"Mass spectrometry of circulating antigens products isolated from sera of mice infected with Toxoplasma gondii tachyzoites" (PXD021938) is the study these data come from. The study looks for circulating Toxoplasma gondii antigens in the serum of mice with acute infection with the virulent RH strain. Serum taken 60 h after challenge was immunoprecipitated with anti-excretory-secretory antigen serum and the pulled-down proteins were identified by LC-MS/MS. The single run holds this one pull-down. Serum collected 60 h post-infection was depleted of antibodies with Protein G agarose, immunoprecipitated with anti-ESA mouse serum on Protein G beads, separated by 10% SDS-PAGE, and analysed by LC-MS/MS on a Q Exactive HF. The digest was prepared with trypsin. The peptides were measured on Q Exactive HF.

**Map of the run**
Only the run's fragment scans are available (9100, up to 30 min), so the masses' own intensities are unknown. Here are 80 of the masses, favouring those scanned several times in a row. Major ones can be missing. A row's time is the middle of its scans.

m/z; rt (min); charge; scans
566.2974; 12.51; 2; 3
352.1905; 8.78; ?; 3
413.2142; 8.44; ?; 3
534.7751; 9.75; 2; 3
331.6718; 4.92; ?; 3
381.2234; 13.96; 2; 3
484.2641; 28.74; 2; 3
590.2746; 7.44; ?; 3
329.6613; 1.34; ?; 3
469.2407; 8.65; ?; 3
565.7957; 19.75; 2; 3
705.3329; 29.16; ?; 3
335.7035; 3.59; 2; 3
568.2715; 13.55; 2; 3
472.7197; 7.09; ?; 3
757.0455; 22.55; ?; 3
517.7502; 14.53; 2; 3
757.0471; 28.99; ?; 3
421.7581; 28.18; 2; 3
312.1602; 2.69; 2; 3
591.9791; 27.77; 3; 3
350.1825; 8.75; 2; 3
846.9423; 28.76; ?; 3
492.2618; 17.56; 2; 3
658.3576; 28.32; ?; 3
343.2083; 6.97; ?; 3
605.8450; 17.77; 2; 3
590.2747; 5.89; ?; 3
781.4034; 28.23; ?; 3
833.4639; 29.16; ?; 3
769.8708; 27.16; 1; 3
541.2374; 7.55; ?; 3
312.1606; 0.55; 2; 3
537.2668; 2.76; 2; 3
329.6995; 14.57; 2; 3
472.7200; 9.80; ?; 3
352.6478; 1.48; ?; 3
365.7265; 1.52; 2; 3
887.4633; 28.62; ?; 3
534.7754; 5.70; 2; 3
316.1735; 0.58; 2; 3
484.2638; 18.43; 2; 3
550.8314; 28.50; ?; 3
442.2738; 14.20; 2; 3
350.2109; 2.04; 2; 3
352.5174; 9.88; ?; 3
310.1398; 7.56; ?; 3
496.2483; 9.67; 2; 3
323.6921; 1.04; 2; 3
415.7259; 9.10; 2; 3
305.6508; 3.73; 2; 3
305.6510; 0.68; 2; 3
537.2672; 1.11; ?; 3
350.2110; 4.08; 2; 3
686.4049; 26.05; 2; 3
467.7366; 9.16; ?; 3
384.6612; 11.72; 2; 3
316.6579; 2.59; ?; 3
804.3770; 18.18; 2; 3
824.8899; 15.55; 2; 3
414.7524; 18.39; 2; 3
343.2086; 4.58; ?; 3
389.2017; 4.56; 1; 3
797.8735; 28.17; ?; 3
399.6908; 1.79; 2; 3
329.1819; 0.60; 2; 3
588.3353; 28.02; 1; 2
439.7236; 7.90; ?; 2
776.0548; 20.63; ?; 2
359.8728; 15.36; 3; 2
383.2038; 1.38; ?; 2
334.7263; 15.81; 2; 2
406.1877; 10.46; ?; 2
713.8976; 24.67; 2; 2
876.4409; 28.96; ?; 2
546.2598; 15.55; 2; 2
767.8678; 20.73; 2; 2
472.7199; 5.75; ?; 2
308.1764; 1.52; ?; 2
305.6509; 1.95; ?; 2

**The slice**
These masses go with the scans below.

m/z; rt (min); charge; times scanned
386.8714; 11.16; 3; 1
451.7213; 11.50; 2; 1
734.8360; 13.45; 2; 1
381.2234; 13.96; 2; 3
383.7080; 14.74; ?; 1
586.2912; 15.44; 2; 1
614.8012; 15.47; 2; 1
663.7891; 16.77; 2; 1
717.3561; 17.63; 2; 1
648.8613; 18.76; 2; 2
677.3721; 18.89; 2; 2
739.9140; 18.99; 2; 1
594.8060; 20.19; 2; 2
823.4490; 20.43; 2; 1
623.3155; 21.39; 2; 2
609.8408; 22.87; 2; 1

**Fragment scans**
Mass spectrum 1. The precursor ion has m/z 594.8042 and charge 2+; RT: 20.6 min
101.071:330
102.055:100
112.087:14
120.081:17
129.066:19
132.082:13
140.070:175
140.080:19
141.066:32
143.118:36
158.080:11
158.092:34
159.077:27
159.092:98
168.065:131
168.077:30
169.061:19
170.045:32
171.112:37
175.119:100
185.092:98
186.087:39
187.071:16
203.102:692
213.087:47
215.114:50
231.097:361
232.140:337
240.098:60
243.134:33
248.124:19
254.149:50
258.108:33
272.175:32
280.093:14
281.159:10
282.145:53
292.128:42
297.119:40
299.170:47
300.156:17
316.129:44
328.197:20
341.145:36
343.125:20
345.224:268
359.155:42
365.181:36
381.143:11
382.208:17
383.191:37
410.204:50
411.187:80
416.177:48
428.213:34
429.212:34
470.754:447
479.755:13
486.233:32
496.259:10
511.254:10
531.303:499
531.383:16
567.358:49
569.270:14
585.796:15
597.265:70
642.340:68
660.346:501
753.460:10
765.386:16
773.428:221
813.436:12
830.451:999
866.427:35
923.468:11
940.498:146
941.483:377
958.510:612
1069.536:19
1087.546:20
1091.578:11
Best hit: TEQGLEWIGR [99%]
Peak assignments: 175.119 -> y1 | 232.140 -> y2 | 345.224 -> y3 | 531.303 -> y4 | 660.346 -> y5 | 773.428 -> y6 | 830.451 -> y7 | 958.510 -> y8 | 479.755 -> y8(2+) | 1087.546 -> y9 | 231.097 -> b2 | 359.155 -> b3 | 416.177 -> b4 | 158.092 -> y1-NH3 | 215.114 -> y2-NH3 | 328.197 -> y3-NH3 | 642.340 -> y5-H2O | 940.498 -> y8-H2O | 941.483 -> y8-NH3 | 470.754 -> y8-H2O(2+) | 1069.536 -> y9-H2O | 213.087 -> b2-H2O | 341.145 -> b3-H2O | 511.254 -> b5-H2O | 203.102 -> a2 | 585.796 -> precursor-H2O(2+) | 143.118 -> GL-CO internal | 171.112 -> GL internal | 186.087 -> QG internal | 240.098 -> EQ-H2O internal | 243.134 -> LE internal | 258.108 -> EQ internal | 282.145 -> GLE-H2O internal | 299.170 -> QGL internal | 300.156 -> GLE internal | 316.129 -> EW internal | 428.213 -> EQGL internal | 429.212 -> LEW internal | 486.233 -> GLEW internal | 101.071 -> Imm-Q | 102.055 -> Imm-E | 112.087 -> Imm-R-NH3 | 159.092 -> Imm-W

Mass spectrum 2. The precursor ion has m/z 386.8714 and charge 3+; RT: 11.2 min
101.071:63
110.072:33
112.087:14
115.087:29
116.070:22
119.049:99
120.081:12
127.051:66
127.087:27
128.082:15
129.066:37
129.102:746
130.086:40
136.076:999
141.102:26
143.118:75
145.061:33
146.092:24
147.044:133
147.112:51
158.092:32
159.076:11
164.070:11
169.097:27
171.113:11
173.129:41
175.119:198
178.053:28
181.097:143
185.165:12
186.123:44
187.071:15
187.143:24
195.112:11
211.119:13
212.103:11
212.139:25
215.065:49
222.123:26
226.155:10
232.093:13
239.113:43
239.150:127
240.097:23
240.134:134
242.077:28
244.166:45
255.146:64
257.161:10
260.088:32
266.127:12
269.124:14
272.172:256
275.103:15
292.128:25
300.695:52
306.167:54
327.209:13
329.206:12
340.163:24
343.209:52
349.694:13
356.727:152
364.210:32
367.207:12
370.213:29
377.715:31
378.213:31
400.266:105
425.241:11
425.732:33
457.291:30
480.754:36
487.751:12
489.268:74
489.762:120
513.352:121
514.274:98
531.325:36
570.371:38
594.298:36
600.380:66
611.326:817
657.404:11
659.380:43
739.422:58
Best hit: YQQKPGNAPR [99%]
Peak assignments: 175.119 -> y1 | 272.172 -> y2 | 343.209 -> y3 | 514.274 -> y5 | 611.326 -> y6 | 306.167 -> y6(2+) | 739.422 -> y7 | 370.213 -> y7(2+) | 292.128 -> b2 | 158.092 -> y1-NH3 | 255.146 -> y2-NH3 | 594.298 -> y6-NH3 | 425.732 -> y8-NH3(2+) | 489.762 -> y9-NH3(2+) | 275.103 -> b2-NH3 | 141.102 -> AP-CO internal | 169.097 -> AP internal | 226.155 -> KP internal | 257.161 -> QK internal | 269.124 -> PGN internal | 340.163 -> PGNA internal | 101.071 -> Imm-Q | 112.087 -> Imm-R-NH3 | 136.076 -> Imm-Y

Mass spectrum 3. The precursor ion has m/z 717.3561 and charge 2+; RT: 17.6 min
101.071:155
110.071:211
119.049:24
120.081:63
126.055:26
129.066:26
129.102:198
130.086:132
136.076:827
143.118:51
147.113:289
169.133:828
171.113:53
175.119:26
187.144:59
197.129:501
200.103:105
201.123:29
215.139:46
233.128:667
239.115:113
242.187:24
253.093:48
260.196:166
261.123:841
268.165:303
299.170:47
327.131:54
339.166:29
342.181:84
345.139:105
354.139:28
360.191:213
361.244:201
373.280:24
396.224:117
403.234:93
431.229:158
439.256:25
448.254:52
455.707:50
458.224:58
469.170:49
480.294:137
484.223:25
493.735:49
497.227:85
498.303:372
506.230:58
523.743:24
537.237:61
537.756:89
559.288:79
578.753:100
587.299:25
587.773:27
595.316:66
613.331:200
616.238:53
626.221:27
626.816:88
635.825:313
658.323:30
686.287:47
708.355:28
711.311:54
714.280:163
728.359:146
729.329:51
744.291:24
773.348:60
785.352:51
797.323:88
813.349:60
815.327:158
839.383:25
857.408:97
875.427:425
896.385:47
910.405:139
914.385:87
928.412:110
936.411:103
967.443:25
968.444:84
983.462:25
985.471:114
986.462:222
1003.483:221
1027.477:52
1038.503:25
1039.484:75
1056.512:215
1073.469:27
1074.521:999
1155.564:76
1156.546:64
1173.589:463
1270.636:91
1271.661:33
Best hit: YPVAQFDDHTLK [99%]
Peak assignments: 147.113 -> y1 | 260.196 -> y2 | 361.244 -> y3 | 498.303 -> y4 | 613.331 -> y5 | 728.359 -> y6 | 875.427 -> y7 | 1003.483 -> y8 | 1074.521 -> y9 | 1173.589 -> y10 | 587.299 -> y10(2+) | 1270.636 -> y11 | 635.825 -> y11(2+) | 261.123 -> b2 | 360.191 -> b3 | 431.229 -> b4 | 559.288 -> b5 | 936.411 -> b8 | 1073.469 -> b9 | 537.237 -> b9(2+) | 129.102 -> y1-H2O | 130.086 -> y1-NH3 | 242.187 -> y2-H2O | 480.294 -> y4-H2O | 595.316 -> y5-H2O | 857.408 -> y7-H2O | 985.471 -> y8-H2O | 986.462 -> y8-NH3 | 493.735 -> y8-NH3(2+) | 1056.512 -> y9-H2O | 626.816 -> y11-H2O(2+) | 342.181 -> b3-H2O | 578.753 -> b10-H2O(2+) | 233.128 -> a2 | 403.234 -> a4 | 708.355 -> precursor-H2O(2+) | 143.118 -> VA-CO internal | 169.133 -> PV-CO internal | 171.113 -> VA internal | 187.144 -> TL-CO internal | 197.129 -> PV internal | 200.103 -> AQ internal | 215.139 -> TL internal | 239.115 -> HT internal | 253.093 -> DH internal | 268.165 -> PVA internal | 299.170 -> VAQ internal | 354.139 -> DHT internal | 396.224 -> PVAQ internal | 469.170 -> DDHT internal | 658.323 -> PVAQFD internal | 101.071 -> Imm-Q | 110.071 -> Imm-H | 120.081 -> Imm-F | 136.076 -> Imm-Y

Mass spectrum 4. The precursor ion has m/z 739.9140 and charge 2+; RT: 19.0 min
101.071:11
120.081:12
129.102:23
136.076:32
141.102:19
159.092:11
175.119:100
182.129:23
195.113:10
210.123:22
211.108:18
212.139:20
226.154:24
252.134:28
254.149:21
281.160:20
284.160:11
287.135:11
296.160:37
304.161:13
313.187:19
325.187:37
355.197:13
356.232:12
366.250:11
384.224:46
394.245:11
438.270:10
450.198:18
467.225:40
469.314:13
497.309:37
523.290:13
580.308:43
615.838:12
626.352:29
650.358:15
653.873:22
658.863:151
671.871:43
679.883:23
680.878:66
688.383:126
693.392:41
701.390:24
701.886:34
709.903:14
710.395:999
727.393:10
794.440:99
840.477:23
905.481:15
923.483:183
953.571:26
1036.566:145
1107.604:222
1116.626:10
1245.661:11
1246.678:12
Best hit: not identified

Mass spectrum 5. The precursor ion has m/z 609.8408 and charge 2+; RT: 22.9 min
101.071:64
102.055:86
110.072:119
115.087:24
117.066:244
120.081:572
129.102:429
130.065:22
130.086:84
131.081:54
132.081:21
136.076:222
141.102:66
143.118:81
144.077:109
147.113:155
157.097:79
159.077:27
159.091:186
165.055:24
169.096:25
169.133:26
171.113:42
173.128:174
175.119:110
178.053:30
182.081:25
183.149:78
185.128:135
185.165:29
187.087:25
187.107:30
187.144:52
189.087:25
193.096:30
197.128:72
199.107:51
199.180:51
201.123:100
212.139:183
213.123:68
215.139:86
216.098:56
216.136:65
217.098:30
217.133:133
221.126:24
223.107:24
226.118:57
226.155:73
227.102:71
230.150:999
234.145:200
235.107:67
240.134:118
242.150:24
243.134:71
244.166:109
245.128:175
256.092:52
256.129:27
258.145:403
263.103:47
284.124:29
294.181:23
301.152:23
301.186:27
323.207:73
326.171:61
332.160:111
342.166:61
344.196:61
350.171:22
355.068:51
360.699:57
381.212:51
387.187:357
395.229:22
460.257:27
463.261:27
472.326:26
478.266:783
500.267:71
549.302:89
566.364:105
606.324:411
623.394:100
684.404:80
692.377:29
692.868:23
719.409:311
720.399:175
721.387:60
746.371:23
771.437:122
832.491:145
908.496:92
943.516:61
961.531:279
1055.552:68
Best hit: [Carbamidomethyl]-SLEIIGAPFSK [75%]
Peak assignments: 147.113 -> y1 | 234.145 -> y2 | 381.212 -> y3 | 478.266 -> y4 | 549.302 -> y5 | 606.324 -> y6 | 719.409 -> y7 | 832.491 -> y8 | 961.531 -> y9 | 258.145 -> b2 | 387.187 -> b3 | 500.267 -> b4 | 129.102 -> y1-H2O | 130.086 -> y1-NH3 | 216.136 -> y2-H2O | 460.257 -> y4-H2O | 943.516 -> y9-H2O | 240.134 -> b2-H2O | 117.066 -> a1 | 230.150 -> a2 | 141.102 -> AP-CO internal | 143.118 -> IG-CO internal | 169.096 -> AP internal | 171.113 -> IG internal | 215.139 -> LE-CO internal | 217.098 -> FS-H2O internal | 217.133 -> PF-CO internal | 226.118 -> GAP internal | 235.107 -> FS internal | 242.150 -> IGA internal | 243.134 -> LE internal | 245.128 -> PF internal | 332.160 -> PFS internal | 102.055 -> Imm-E | 120.081 -> Imm-F

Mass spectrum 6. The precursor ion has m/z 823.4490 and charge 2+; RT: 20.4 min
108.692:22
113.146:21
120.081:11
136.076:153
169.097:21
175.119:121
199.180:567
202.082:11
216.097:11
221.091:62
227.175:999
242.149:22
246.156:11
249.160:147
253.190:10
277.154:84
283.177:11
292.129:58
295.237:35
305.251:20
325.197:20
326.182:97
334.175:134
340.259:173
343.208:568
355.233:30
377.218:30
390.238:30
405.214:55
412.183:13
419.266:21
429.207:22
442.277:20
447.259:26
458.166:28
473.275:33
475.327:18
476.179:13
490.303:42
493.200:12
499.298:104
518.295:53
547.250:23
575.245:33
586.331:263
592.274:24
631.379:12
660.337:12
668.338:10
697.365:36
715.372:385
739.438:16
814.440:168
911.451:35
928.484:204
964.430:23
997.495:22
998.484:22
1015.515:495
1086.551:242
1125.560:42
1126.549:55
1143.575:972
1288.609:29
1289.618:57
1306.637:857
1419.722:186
Best hit: LIYRASNLESGVPAR [90%]
Peak assignments: 175.119 -> y1 | 246.156 -> y2 | 343.208 -> y3 | 442.277 -> y4 | 499.298 -> y5 | 586.331 -> y6 | 715.372 -> y7 | 1419.722 -> y13 | 227.175 -> b2 | 390.238 -> b3 | 325.197 -> y3-H2O | 326.182 -> y3-NH3 | 697.365 -> y7-H2O | 199.180 -> a2 | 814.440 -> precursor-H2O(2+) | 169.097 -> PA internal | 202.082 -> SN internal | 249.160 -> IY-CO internal | 277.154 -> IY internal | 136.076 -> Imm-Y

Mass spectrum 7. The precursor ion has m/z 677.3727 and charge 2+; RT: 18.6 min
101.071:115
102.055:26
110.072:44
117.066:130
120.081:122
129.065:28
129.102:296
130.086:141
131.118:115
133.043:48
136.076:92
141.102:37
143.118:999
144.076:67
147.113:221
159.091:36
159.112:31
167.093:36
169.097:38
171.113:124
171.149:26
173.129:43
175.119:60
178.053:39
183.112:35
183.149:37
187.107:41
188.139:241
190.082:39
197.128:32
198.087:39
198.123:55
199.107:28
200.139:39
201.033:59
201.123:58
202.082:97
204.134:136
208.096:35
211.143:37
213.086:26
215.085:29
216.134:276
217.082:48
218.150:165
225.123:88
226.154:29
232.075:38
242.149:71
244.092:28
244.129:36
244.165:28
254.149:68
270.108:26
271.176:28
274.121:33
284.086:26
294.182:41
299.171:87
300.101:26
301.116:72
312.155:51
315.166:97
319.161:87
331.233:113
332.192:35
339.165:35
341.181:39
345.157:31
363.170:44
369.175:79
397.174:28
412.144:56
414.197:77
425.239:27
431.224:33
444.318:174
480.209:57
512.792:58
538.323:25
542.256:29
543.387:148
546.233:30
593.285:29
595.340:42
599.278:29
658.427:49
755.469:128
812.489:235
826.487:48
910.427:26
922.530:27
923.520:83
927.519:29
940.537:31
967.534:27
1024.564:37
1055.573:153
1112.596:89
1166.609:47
Best hit: [Carbamidomethyl]-LQDQGPDVLLAK [85%]
Peak assignments: 147.113 -> y1 | 218.150 -> y2 | 331.233 -> y3 | 444.318 -> y4 | 543.387 -> y5 | 755.469 -> y7 | 812.489 -> y8 | 1055.573 -> y10 | 171.113 -> b1 | 299.171 -> b2 | 414.197 -> b3 | 542.256 -> b4 | 599.278 -> b5 | 910.427 -> b8 | 129.102 -> y1-H2O | 130.086 -> y1-NH3 | 200.139 -> y2-H2O | 201.123 -> y2-NH3 | 922.530 -> y9-H2O | 923.520 -> y9-NH3 | 1166.609 -> y11-NH3 | 397.174 -> b3-NH3 | 143.118 -> a1 | 271.176 -> a2 | 213.086 -> PD internal | 244.092 -> QD internal | 270.108 -> GPD internal | 301.116 -> DQG internal | 312.155 -> PDV internal | 369.175 -> GPDV internal | 425.239 -> PDVL internal | 538.323 -> PDVLL internal | 101.071 -> Imm-Q

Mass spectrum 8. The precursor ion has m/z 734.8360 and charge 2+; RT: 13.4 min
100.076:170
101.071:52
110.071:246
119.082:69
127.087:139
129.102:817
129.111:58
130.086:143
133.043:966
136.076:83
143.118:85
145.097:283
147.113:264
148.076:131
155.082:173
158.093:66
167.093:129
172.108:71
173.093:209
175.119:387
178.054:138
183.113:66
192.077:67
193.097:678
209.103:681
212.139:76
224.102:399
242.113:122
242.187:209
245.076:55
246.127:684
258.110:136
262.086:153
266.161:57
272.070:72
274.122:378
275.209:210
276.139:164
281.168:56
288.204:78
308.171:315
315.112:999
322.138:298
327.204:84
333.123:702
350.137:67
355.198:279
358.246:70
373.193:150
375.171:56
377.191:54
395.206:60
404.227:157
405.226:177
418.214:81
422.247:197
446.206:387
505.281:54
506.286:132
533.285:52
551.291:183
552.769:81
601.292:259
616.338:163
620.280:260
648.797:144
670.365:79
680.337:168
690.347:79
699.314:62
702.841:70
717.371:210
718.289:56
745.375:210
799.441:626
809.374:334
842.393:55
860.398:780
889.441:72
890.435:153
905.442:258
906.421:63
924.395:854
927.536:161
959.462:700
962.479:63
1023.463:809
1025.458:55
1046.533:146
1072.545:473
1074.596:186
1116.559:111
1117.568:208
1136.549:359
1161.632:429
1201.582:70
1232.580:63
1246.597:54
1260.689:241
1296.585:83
Best hit: ATC[Carbamidomethyl]LVDEEEM[Oxidation]KK [99%]
Peak assignments: 147.113 -> y1 | 275.209 -> y2 | 422.247 -> y3 | 551.291 -> y4 | 680.337 -> y5 | 809.374 -> y6 | 924.395 -> y7 | 1023.463 -> y8 | 1136.549 -> y9 | 1296.585 -> y10 | 648.797 -> y10(2+) | 699.314 -> y11(2+) | 173.093 -> b2 | 333.123 -> b3 | 446.206 -> b4 | 129.102 -> y1-H2O | 130.086 -> y1-NH3 | 358.246 -> y3-CH4SO | 533.285 -> y4-H2O | 745.375 -> y6-CH4SO | 860.398 -> y7-CH4SO | 1232.580 -> y10-CH4SO | 155.082 -> b2-H2O | 315.112 -> b3-H2O | 145.097 -> a2 | 418.214 -> a4 | 702.841 -> precursor-CH4SO(2+) | 373.193 -> C[Carbamidomethyl]LV internal | 375.171 -> TC[Carbamidomethyl]L internal | 133.043 -> Imm-C(cam)

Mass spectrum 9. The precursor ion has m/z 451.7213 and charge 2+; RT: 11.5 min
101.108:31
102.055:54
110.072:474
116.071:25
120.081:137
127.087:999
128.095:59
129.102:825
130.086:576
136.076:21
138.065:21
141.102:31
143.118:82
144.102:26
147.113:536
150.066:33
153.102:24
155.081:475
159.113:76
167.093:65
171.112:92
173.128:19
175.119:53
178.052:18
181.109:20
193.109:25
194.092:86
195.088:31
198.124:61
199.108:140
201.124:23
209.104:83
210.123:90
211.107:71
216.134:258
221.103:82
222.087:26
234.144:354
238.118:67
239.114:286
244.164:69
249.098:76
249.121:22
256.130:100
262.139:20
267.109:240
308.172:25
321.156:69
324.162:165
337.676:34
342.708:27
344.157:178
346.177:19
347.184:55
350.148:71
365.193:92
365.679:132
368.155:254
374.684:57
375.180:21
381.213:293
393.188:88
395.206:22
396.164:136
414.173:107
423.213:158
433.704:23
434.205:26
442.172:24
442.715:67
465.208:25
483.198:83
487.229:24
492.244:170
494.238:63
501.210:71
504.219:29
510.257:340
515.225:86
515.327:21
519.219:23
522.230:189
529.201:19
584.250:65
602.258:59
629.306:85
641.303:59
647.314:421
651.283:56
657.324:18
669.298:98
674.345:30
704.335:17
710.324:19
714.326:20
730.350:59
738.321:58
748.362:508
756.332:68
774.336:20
Best hit: GPTHEFSK [99%]
Peak assignments: 147.113 -> y1 | 234.144 -> y2 | 381.213 -> y3 | 510.257 -> y4 | 647.314 -> y5 | 324.162 -> y5(2+) | 748.362 -> y6 | 374.684 -> y6(2+) | 423.213 -> y7(2+) | 155.081 -> b2 | 256.130 -> b3 | 393.188 -> b4 | 522.230 -> b5 | 669.298 -> b6 | 756.332 -> b7 | 129.102 -> y1-H2O | 130.086 -> y1-NH3 | 216.134 -> y2-H2O | 492.244 -> y4-H2O | 629.306 -> y5-H2O | 730.350 -> y6-H2O | 365.679 -> y6-H2O(2+) | 238.118 -> b3-H2O | 375.180 -> b4-H2O | 504.219 -> b5-H2O | 651.283 -> b6-H2O | 738.321 -> b7-H2O | 127.087 -> a2 | 365.193 -> a4 | 494.238 -> a5 | 641.303 -> a6 | 442.715 -> precursor-H2O(2+) | 171.112 -> PT-CO internal | 199.108 -> PT internal | 221.103 -> TH-H2O internal | 239.114 -> TH internal | 249.098 -> HE-H2O internal | 267.109 -> HE internal | 350.148 -> THE-H2O internal | 368.155 -> THE internal | 465.208 -> PTHE internal | 501.210 -> HEFS internal | 515.225 -> THEF internal | 101.108 -> Imm-K | 102.055 -> Imm-E | 110.072 -> Imm-H | 120.081 -> Imm-F

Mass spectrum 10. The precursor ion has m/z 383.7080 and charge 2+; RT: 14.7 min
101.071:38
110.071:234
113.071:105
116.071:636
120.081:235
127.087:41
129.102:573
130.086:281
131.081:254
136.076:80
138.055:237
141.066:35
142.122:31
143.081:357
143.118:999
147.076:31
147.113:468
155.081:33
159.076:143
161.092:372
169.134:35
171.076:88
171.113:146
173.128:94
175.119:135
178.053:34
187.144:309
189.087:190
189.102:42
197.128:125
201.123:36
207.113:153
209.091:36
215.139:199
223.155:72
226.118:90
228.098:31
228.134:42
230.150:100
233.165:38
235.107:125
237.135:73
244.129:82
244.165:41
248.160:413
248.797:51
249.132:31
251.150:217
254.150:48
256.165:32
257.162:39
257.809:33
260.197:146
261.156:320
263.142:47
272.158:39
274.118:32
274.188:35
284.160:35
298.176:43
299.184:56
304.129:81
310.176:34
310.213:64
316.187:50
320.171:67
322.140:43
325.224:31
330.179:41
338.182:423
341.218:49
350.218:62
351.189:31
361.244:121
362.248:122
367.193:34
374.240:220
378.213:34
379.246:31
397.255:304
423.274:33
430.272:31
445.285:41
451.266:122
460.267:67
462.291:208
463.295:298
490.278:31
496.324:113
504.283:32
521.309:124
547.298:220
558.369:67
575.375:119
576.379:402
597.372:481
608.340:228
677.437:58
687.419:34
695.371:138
Best hit: ASSFLNK [99%]
Peak assignments: 147.113 -> y1 | 261.156 -> y2 | 374.240 -> y3 | 521.309 -> y4 | 608.340 -> y5 | 695.371 -> y6 | 159.076 -> b2 | 129.102 -> y1-H2O | 130.086 -> y1-NH3 | 244.129 -> y2-NH3 | 504.283 -> y4-NH3 | 141.066 -> b2-H2O | 228.098 -> b3-H2O | 131.081 -> a2 | 120.081 -> Imm-F

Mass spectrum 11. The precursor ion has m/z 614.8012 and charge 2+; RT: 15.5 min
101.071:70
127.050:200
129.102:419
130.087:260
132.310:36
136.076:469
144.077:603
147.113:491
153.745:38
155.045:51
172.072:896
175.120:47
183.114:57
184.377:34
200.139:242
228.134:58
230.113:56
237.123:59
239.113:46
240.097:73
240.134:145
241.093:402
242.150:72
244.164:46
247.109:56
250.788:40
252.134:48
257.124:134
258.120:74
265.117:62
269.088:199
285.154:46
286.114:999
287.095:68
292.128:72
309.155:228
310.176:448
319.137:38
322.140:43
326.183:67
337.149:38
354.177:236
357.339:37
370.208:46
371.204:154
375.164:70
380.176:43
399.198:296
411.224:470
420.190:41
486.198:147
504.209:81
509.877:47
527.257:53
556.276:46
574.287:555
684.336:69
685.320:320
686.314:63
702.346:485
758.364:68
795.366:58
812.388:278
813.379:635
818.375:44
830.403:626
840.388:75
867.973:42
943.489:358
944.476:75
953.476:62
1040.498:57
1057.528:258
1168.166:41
Best hit: [Carbamidomethyl]-GGNIQQYTYK [70%]
Peak assignments: 147.113 -> y1 | 310.176 -> y2 | 411.224 -> y3 | 574.287 -> y4 | 702.346 -> y5 | 830.403 -> y6 | 943.489 -> y7 | 1057.528 -> y8 | 172.072 -> b2 | 286.114 -> b3 | 399.198 -> b4 | 527.257 -> b5 | 818.375 -> b7 | 129.102 -> y1-H2O | 130.087 -> y1-NH3 | 556.276 -> y4-H2O | 684.336 -> y5-H2O | 685.320 -> y5-NH3 | 812.388 -> y6-H2O | 813.379 -> y6-NH3 | 1040.498 -> y8-NH3 | 269.088 -> b3-NH3 | 144.077 -> a2 | 258.120 -> a3 | 371.204 -> a4 | 200.139 -> NI-CO internal | 228.134 -> NI internal | 237.123 -> YT-CO internal | 242.150 -> IQ internal | 247.109 -> YT-H2O internal | 257.124 -> QQ internal | 265.117 -> YT internal | 285.154 -> GNI internal | 292.128 -> QY internal | 370.208 -> IQQ internal | 420.190 -> QQY internal | 101.071 -> Imm-Q | 136.076 -> Imm-Y

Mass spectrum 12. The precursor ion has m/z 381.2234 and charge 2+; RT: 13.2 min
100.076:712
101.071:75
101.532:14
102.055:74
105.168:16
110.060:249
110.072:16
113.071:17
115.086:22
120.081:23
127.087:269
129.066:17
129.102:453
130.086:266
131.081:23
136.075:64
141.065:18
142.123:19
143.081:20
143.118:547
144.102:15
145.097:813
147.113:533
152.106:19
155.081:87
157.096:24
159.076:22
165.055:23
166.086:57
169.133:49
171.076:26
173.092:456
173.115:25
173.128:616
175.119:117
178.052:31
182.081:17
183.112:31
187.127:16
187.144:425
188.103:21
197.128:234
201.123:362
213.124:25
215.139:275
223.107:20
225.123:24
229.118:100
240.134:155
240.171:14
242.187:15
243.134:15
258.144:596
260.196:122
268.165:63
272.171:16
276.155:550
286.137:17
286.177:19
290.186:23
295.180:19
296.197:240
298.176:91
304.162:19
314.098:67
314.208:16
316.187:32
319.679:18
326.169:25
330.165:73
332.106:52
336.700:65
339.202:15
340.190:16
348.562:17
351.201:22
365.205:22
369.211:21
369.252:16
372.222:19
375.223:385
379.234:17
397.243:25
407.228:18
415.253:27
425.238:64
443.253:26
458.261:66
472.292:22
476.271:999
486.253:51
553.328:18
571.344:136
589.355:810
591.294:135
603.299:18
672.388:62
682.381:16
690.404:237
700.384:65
Best hit: ATLTVEK [99%]
Peak assignments: 147.113 -> y1 | 276.155 -> y2 | 375.223 -> y3 | 476.271 -> y4 | 589.355 -> y5 | 295.180 -> y5(2+) | 690.404 -> y6 | 173.092 -> b2 | 286.177 -> b3 | 129.102 -> y1-H2O | 130.086 -> y1-NH3 | 258.144 -> y2-H2O | 458.261 -> y4-H2O | 571.344 -> y5-H2O | 672.388 -> y6-H2O | 336.700 -> y6-H2O(2+) | 155.081 -> b2-H2O | 268.165 -> b3-H2O | 369.211 -> b4-H2O | 145.097 -> a2 | 372.222 -> precursor-H2O(2+) | 173.128 -> TV-CO internal | 183.112 -> TV-H2O internal | 187.144 -> TL-CO internal | 197.128 -> TL-H2O internal | 201.123 -> TV internal | 215.139 -> TL internal | 229.118 -> VE internal | 296.197 -> LTV-H2O internal | 298.176 -> TLT-H2O internal | 314.208 -> LTV internal | 316.187 -> TLT internal | 330.165 -> TVE internal | 415.253 -> TLTV internal | 443.253 -> LTVE internal | 102.055 -> Imm-E

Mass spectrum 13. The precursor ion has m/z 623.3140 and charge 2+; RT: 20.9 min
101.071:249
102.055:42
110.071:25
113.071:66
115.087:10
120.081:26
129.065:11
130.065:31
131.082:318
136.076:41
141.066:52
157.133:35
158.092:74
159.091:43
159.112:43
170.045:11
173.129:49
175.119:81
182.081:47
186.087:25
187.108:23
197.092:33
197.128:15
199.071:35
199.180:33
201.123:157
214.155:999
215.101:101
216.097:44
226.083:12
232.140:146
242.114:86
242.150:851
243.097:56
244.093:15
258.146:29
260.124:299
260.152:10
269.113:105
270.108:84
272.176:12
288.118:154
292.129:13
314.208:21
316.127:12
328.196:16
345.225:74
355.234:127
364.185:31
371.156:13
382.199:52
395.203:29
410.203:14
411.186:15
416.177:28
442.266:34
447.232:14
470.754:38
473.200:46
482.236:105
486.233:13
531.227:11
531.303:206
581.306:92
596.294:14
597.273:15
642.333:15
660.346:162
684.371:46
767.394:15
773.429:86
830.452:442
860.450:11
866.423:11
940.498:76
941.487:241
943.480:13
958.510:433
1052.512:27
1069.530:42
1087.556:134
Relative to scan 1, this peptide measures about 57.02 Da heavier. Shared peaks include that scan's y2, y3, y4, y5, y6, y7, y8 and y9. Moved by the same mass: scan 1's b2 to 288.118, b3 to 416.177, b4 to 473.200.
Best hit: [Carbamidomethyl]-TEQGLEWIGR [80%]
Peak assignments: 175.119 -> y1 | 232.140 -> y2 | 345.225 -> y3 | 531.303 -> y4 | 660.346 -> y5 | 773.429 -> y6 | 830.452 -> y7 | 958.510 -> y8 | 1087.556 -> y9 | 288.118 -> b2 | 416.177 -> b3 | 473.200 -> b4 | 158.092 -> y1-NH3 | 328.196 -> y3-NH3 | 642.333 -> y5-H2O | 940.498 -> y8-H2O | 941.487 -> y8-NH3 | 470.754 -> y8-H2O(2+) | 270.108 -> b2-H2O | 131.082 -> a1 | 260.124 -> a2 | 186.087 -> QG internal | 316.127 -> EW internal | 486.233 -> GLEW internal | 101.071 -> Imm-Q | 102.055 -> Imm-E | 159.091 -> Imm-W

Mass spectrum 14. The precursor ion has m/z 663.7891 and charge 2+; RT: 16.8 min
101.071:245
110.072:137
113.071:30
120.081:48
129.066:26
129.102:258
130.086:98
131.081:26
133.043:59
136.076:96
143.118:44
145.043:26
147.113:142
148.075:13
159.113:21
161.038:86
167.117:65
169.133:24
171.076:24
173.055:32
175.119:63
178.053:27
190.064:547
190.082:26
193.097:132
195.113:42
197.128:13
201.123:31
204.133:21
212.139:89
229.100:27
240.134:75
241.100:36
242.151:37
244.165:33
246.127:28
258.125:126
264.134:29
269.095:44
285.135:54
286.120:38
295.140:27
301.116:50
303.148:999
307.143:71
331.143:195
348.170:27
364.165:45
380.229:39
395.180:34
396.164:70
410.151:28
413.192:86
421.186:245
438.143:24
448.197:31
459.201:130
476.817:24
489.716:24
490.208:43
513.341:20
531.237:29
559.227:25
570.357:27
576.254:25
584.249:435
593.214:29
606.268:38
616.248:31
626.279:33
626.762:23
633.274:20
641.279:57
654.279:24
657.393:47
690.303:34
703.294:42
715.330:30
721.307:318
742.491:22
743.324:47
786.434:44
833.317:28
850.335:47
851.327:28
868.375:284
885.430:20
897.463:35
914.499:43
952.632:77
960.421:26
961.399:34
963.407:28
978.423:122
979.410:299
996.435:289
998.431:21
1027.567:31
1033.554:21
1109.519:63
Best hit: [Carbamidomethyl]-C[Carbamidomethyl]IQFHYGGC[Carbamidomethyl]K [75%]
Peak assignments: 147.113 -> y1 | 307.143 -> y2 | 364.165 -> y3 | 421.186 -> y4 | 584.249 -> y5 | 721.307 -> y6 | 868.375 -> y7 | 996.435 -> y8 | 1109.519 -> y9 | 331.143 -> b2 | 459.201 -> b3 | 606.268 -> b4 | 743.324 -> b5 | 963.407 -> b7 | 129.102 -> y1-H2O | 130.086 -> y1-NH3 | 979.410 -> y8-NH3 | 490.208 -> y8-NH3(2+) | 190.064 -> a1 | 303.148 -> a2 | 715.330 -> a5 | 242.151 -> IQ internal | 285.135 -> FH internal | 413.192 -> QFH internal | 438.143 -> YGGC[Carbamidomethyl] internal | 448.197 -> FHY internal | 576.254 -> QFHY internal | 101.071 -> Imm-Q | 110.072 -> Imm-H | 120.081 -> Imm-F | 133.043 -> Imm-C(cam) | 136.076 -> Imm-Y

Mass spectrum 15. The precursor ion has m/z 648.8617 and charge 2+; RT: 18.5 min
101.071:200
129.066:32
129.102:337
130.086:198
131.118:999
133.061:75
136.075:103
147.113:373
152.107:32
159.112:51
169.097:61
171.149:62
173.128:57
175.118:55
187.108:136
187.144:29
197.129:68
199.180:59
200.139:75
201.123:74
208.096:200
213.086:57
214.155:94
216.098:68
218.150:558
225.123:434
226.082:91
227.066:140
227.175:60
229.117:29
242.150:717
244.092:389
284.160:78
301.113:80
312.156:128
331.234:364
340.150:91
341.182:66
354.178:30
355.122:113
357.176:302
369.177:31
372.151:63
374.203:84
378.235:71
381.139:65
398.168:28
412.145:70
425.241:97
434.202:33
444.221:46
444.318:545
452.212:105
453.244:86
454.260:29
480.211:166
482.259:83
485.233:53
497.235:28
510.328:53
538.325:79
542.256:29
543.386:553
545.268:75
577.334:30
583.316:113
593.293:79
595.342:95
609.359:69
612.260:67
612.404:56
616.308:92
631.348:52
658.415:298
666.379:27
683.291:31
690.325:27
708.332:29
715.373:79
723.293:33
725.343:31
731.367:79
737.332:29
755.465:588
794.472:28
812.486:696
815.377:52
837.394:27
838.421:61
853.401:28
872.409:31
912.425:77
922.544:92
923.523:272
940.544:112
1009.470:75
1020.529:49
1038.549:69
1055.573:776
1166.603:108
Compared with scan 7, this peptide measures about 57.02 Da lighter. Recurring here: scan 7's y1, y2, y3, y4, y5, y7, y8 and y10. Moved by the same mass: scan 7's b2 to 242.150, b3 to 357.176, b4 to 485.233, b5 to 542.256, b8 to 853.401.
Best hit: LQDQGPDVLLAK [99%]
Peak assignments: 147.113 -> y1 | 218.150 -> y2 | 331.234 -> y3 | 444.318 -> y4 | 543.386 -> y5 | 658.415 -> y6 | 755.465 -> y7 | 378.235 -> y7(2+) | 812.486 -> y8 | 940.544 -> y9 | 1055.573 -> y10 | 242.150 -> b2 | 357.176 -> b3 | 485.233 -> b4 | 542.256 -> b5 | 853.401 -> b8 | 129.102 -> y1-H2O | 130.086 -> y1-NH3 | 200.139 -> y2-H2O | 201.123 -> y2-NH3 | 794.472 -> y8-H2O | 923.523 -> y9-NH3 | 1038.549 -> y10-NH3 | 1166.603 -> y11-NH3 | 583.316 -> y11-H2O(2+) | 225.123 -> b2-NH3 | 340.150 -> b3-NH3 | 214.155 -> a2 | 199.180 -> LL-CO internal | 213.086 -> PD internal | 216.098 -> QD-CO internal | 227.175 -> LL internal | 244.092 -> QD internal | 301.113 -> DQG internal | 312.156 -> PDV internal | 369.177 -> GPDV internal | 372.151 -> QDQ internal | 398.168 -> DQGP internal | 425.241 -> PDVL internal | 538.325 -> PDVLL internal | 609.359 -> PDVLLA internal | 101.071 -> Imm-Q

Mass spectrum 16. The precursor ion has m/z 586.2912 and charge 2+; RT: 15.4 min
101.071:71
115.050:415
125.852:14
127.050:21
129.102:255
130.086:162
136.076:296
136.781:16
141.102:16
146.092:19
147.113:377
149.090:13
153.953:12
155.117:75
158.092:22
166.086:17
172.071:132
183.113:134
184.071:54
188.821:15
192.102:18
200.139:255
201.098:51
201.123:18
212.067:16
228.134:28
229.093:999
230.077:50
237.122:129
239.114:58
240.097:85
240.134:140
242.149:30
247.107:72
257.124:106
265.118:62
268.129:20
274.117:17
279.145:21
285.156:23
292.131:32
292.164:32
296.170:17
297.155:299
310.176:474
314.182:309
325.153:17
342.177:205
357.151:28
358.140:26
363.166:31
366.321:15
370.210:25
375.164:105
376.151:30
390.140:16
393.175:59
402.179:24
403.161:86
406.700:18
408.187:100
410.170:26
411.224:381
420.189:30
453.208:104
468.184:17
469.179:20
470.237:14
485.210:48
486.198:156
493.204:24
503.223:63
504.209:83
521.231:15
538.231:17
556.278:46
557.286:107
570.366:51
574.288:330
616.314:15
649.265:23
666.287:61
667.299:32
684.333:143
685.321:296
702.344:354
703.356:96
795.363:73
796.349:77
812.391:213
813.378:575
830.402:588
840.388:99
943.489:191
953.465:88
Best hit: GGNIQQYTYK [99%]
Peak assignments: 147.113 -> y1 | 310.176 -> y2 | 411.224 -> y3 | 574.288 -> y4 | 702.344 -> y5 | 830.402 -> y6 | 943.489 -> y7 | 115.050 -> b2 | 229.093 -> b3 | 342.177 -> b4 | 470.237 -> b5 | 129.102 -> y1-H2O | 130.086 -> y1-NH3 | 292.164 -> y2-H2O | 556.278 -> y4-H2O | 684.333 -> y5-H2O | 685.321 -> y5-NH3 | 812.391 -> y6-H2O | 813.378 -> y6-NH3 | 406.700 -> y6-H2O(2+) | 212.067 -> b3-NH3 | 325.153 -> b4-NH3 | 453.208 -> b5-NH3 | 201.098 -> a3 | 314.182 -> a4 | 172.071 -> GN internal | 200.139 -> NI-CO internal | 228.134 -> NI internal | 237.122 -> YT-CO internal | 242.149 -> IQ internal | 247.107 -> YT-H2O internal | 257.124 -> QQ internal | 265.118 -> YT internal | 285.156 -> GNI internal | 292.131 -> QY internal | 370.210 -> IQQ internal | 375.164 -> QYT-H2O internal | 393.175 -> QYT internal | 420.189 -> QQY internal | 101.071 -> Imm-Q | 136.076 -> Imm-Y

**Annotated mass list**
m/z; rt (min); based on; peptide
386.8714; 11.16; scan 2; YQQKPGNAPR
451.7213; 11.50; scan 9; GPTHEFSK
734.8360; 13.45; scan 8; ATC[Carbamidomethyl]LVDEEEM[Oxidation]KK
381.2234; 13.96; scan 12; ATLTVEK
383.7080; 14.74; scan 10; ASSFLNK
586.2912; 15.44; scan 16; GGNIQQYTYK
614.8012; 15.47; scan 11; [Carbamidomethyl]-GGNIQQYTYK (uncertain)
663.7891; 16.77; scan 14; [Carbamidomethyl]-C[Carbamidomethyl]IQFHYGGC[Carbamidomethyl]K (uncertain)
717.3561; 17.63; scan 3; YPVAQFDDHTLK
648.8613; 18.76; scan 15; LQDQGPDVLLAK
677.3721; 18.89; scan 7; [Carbamidomethyl]-LQDQGPDVLLAK
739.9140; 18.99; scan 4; not assigned
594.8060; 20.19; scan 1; TEQGLEWIGR
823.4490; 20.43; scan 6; LIYRASNLESGVPAR
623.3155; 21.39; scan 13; [Carbamidomethyl]-TEQGLEWIGR (uncertain)
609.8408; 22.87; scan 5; [Carbamidomethyl]-SLEIIGAPFSK (uncertain)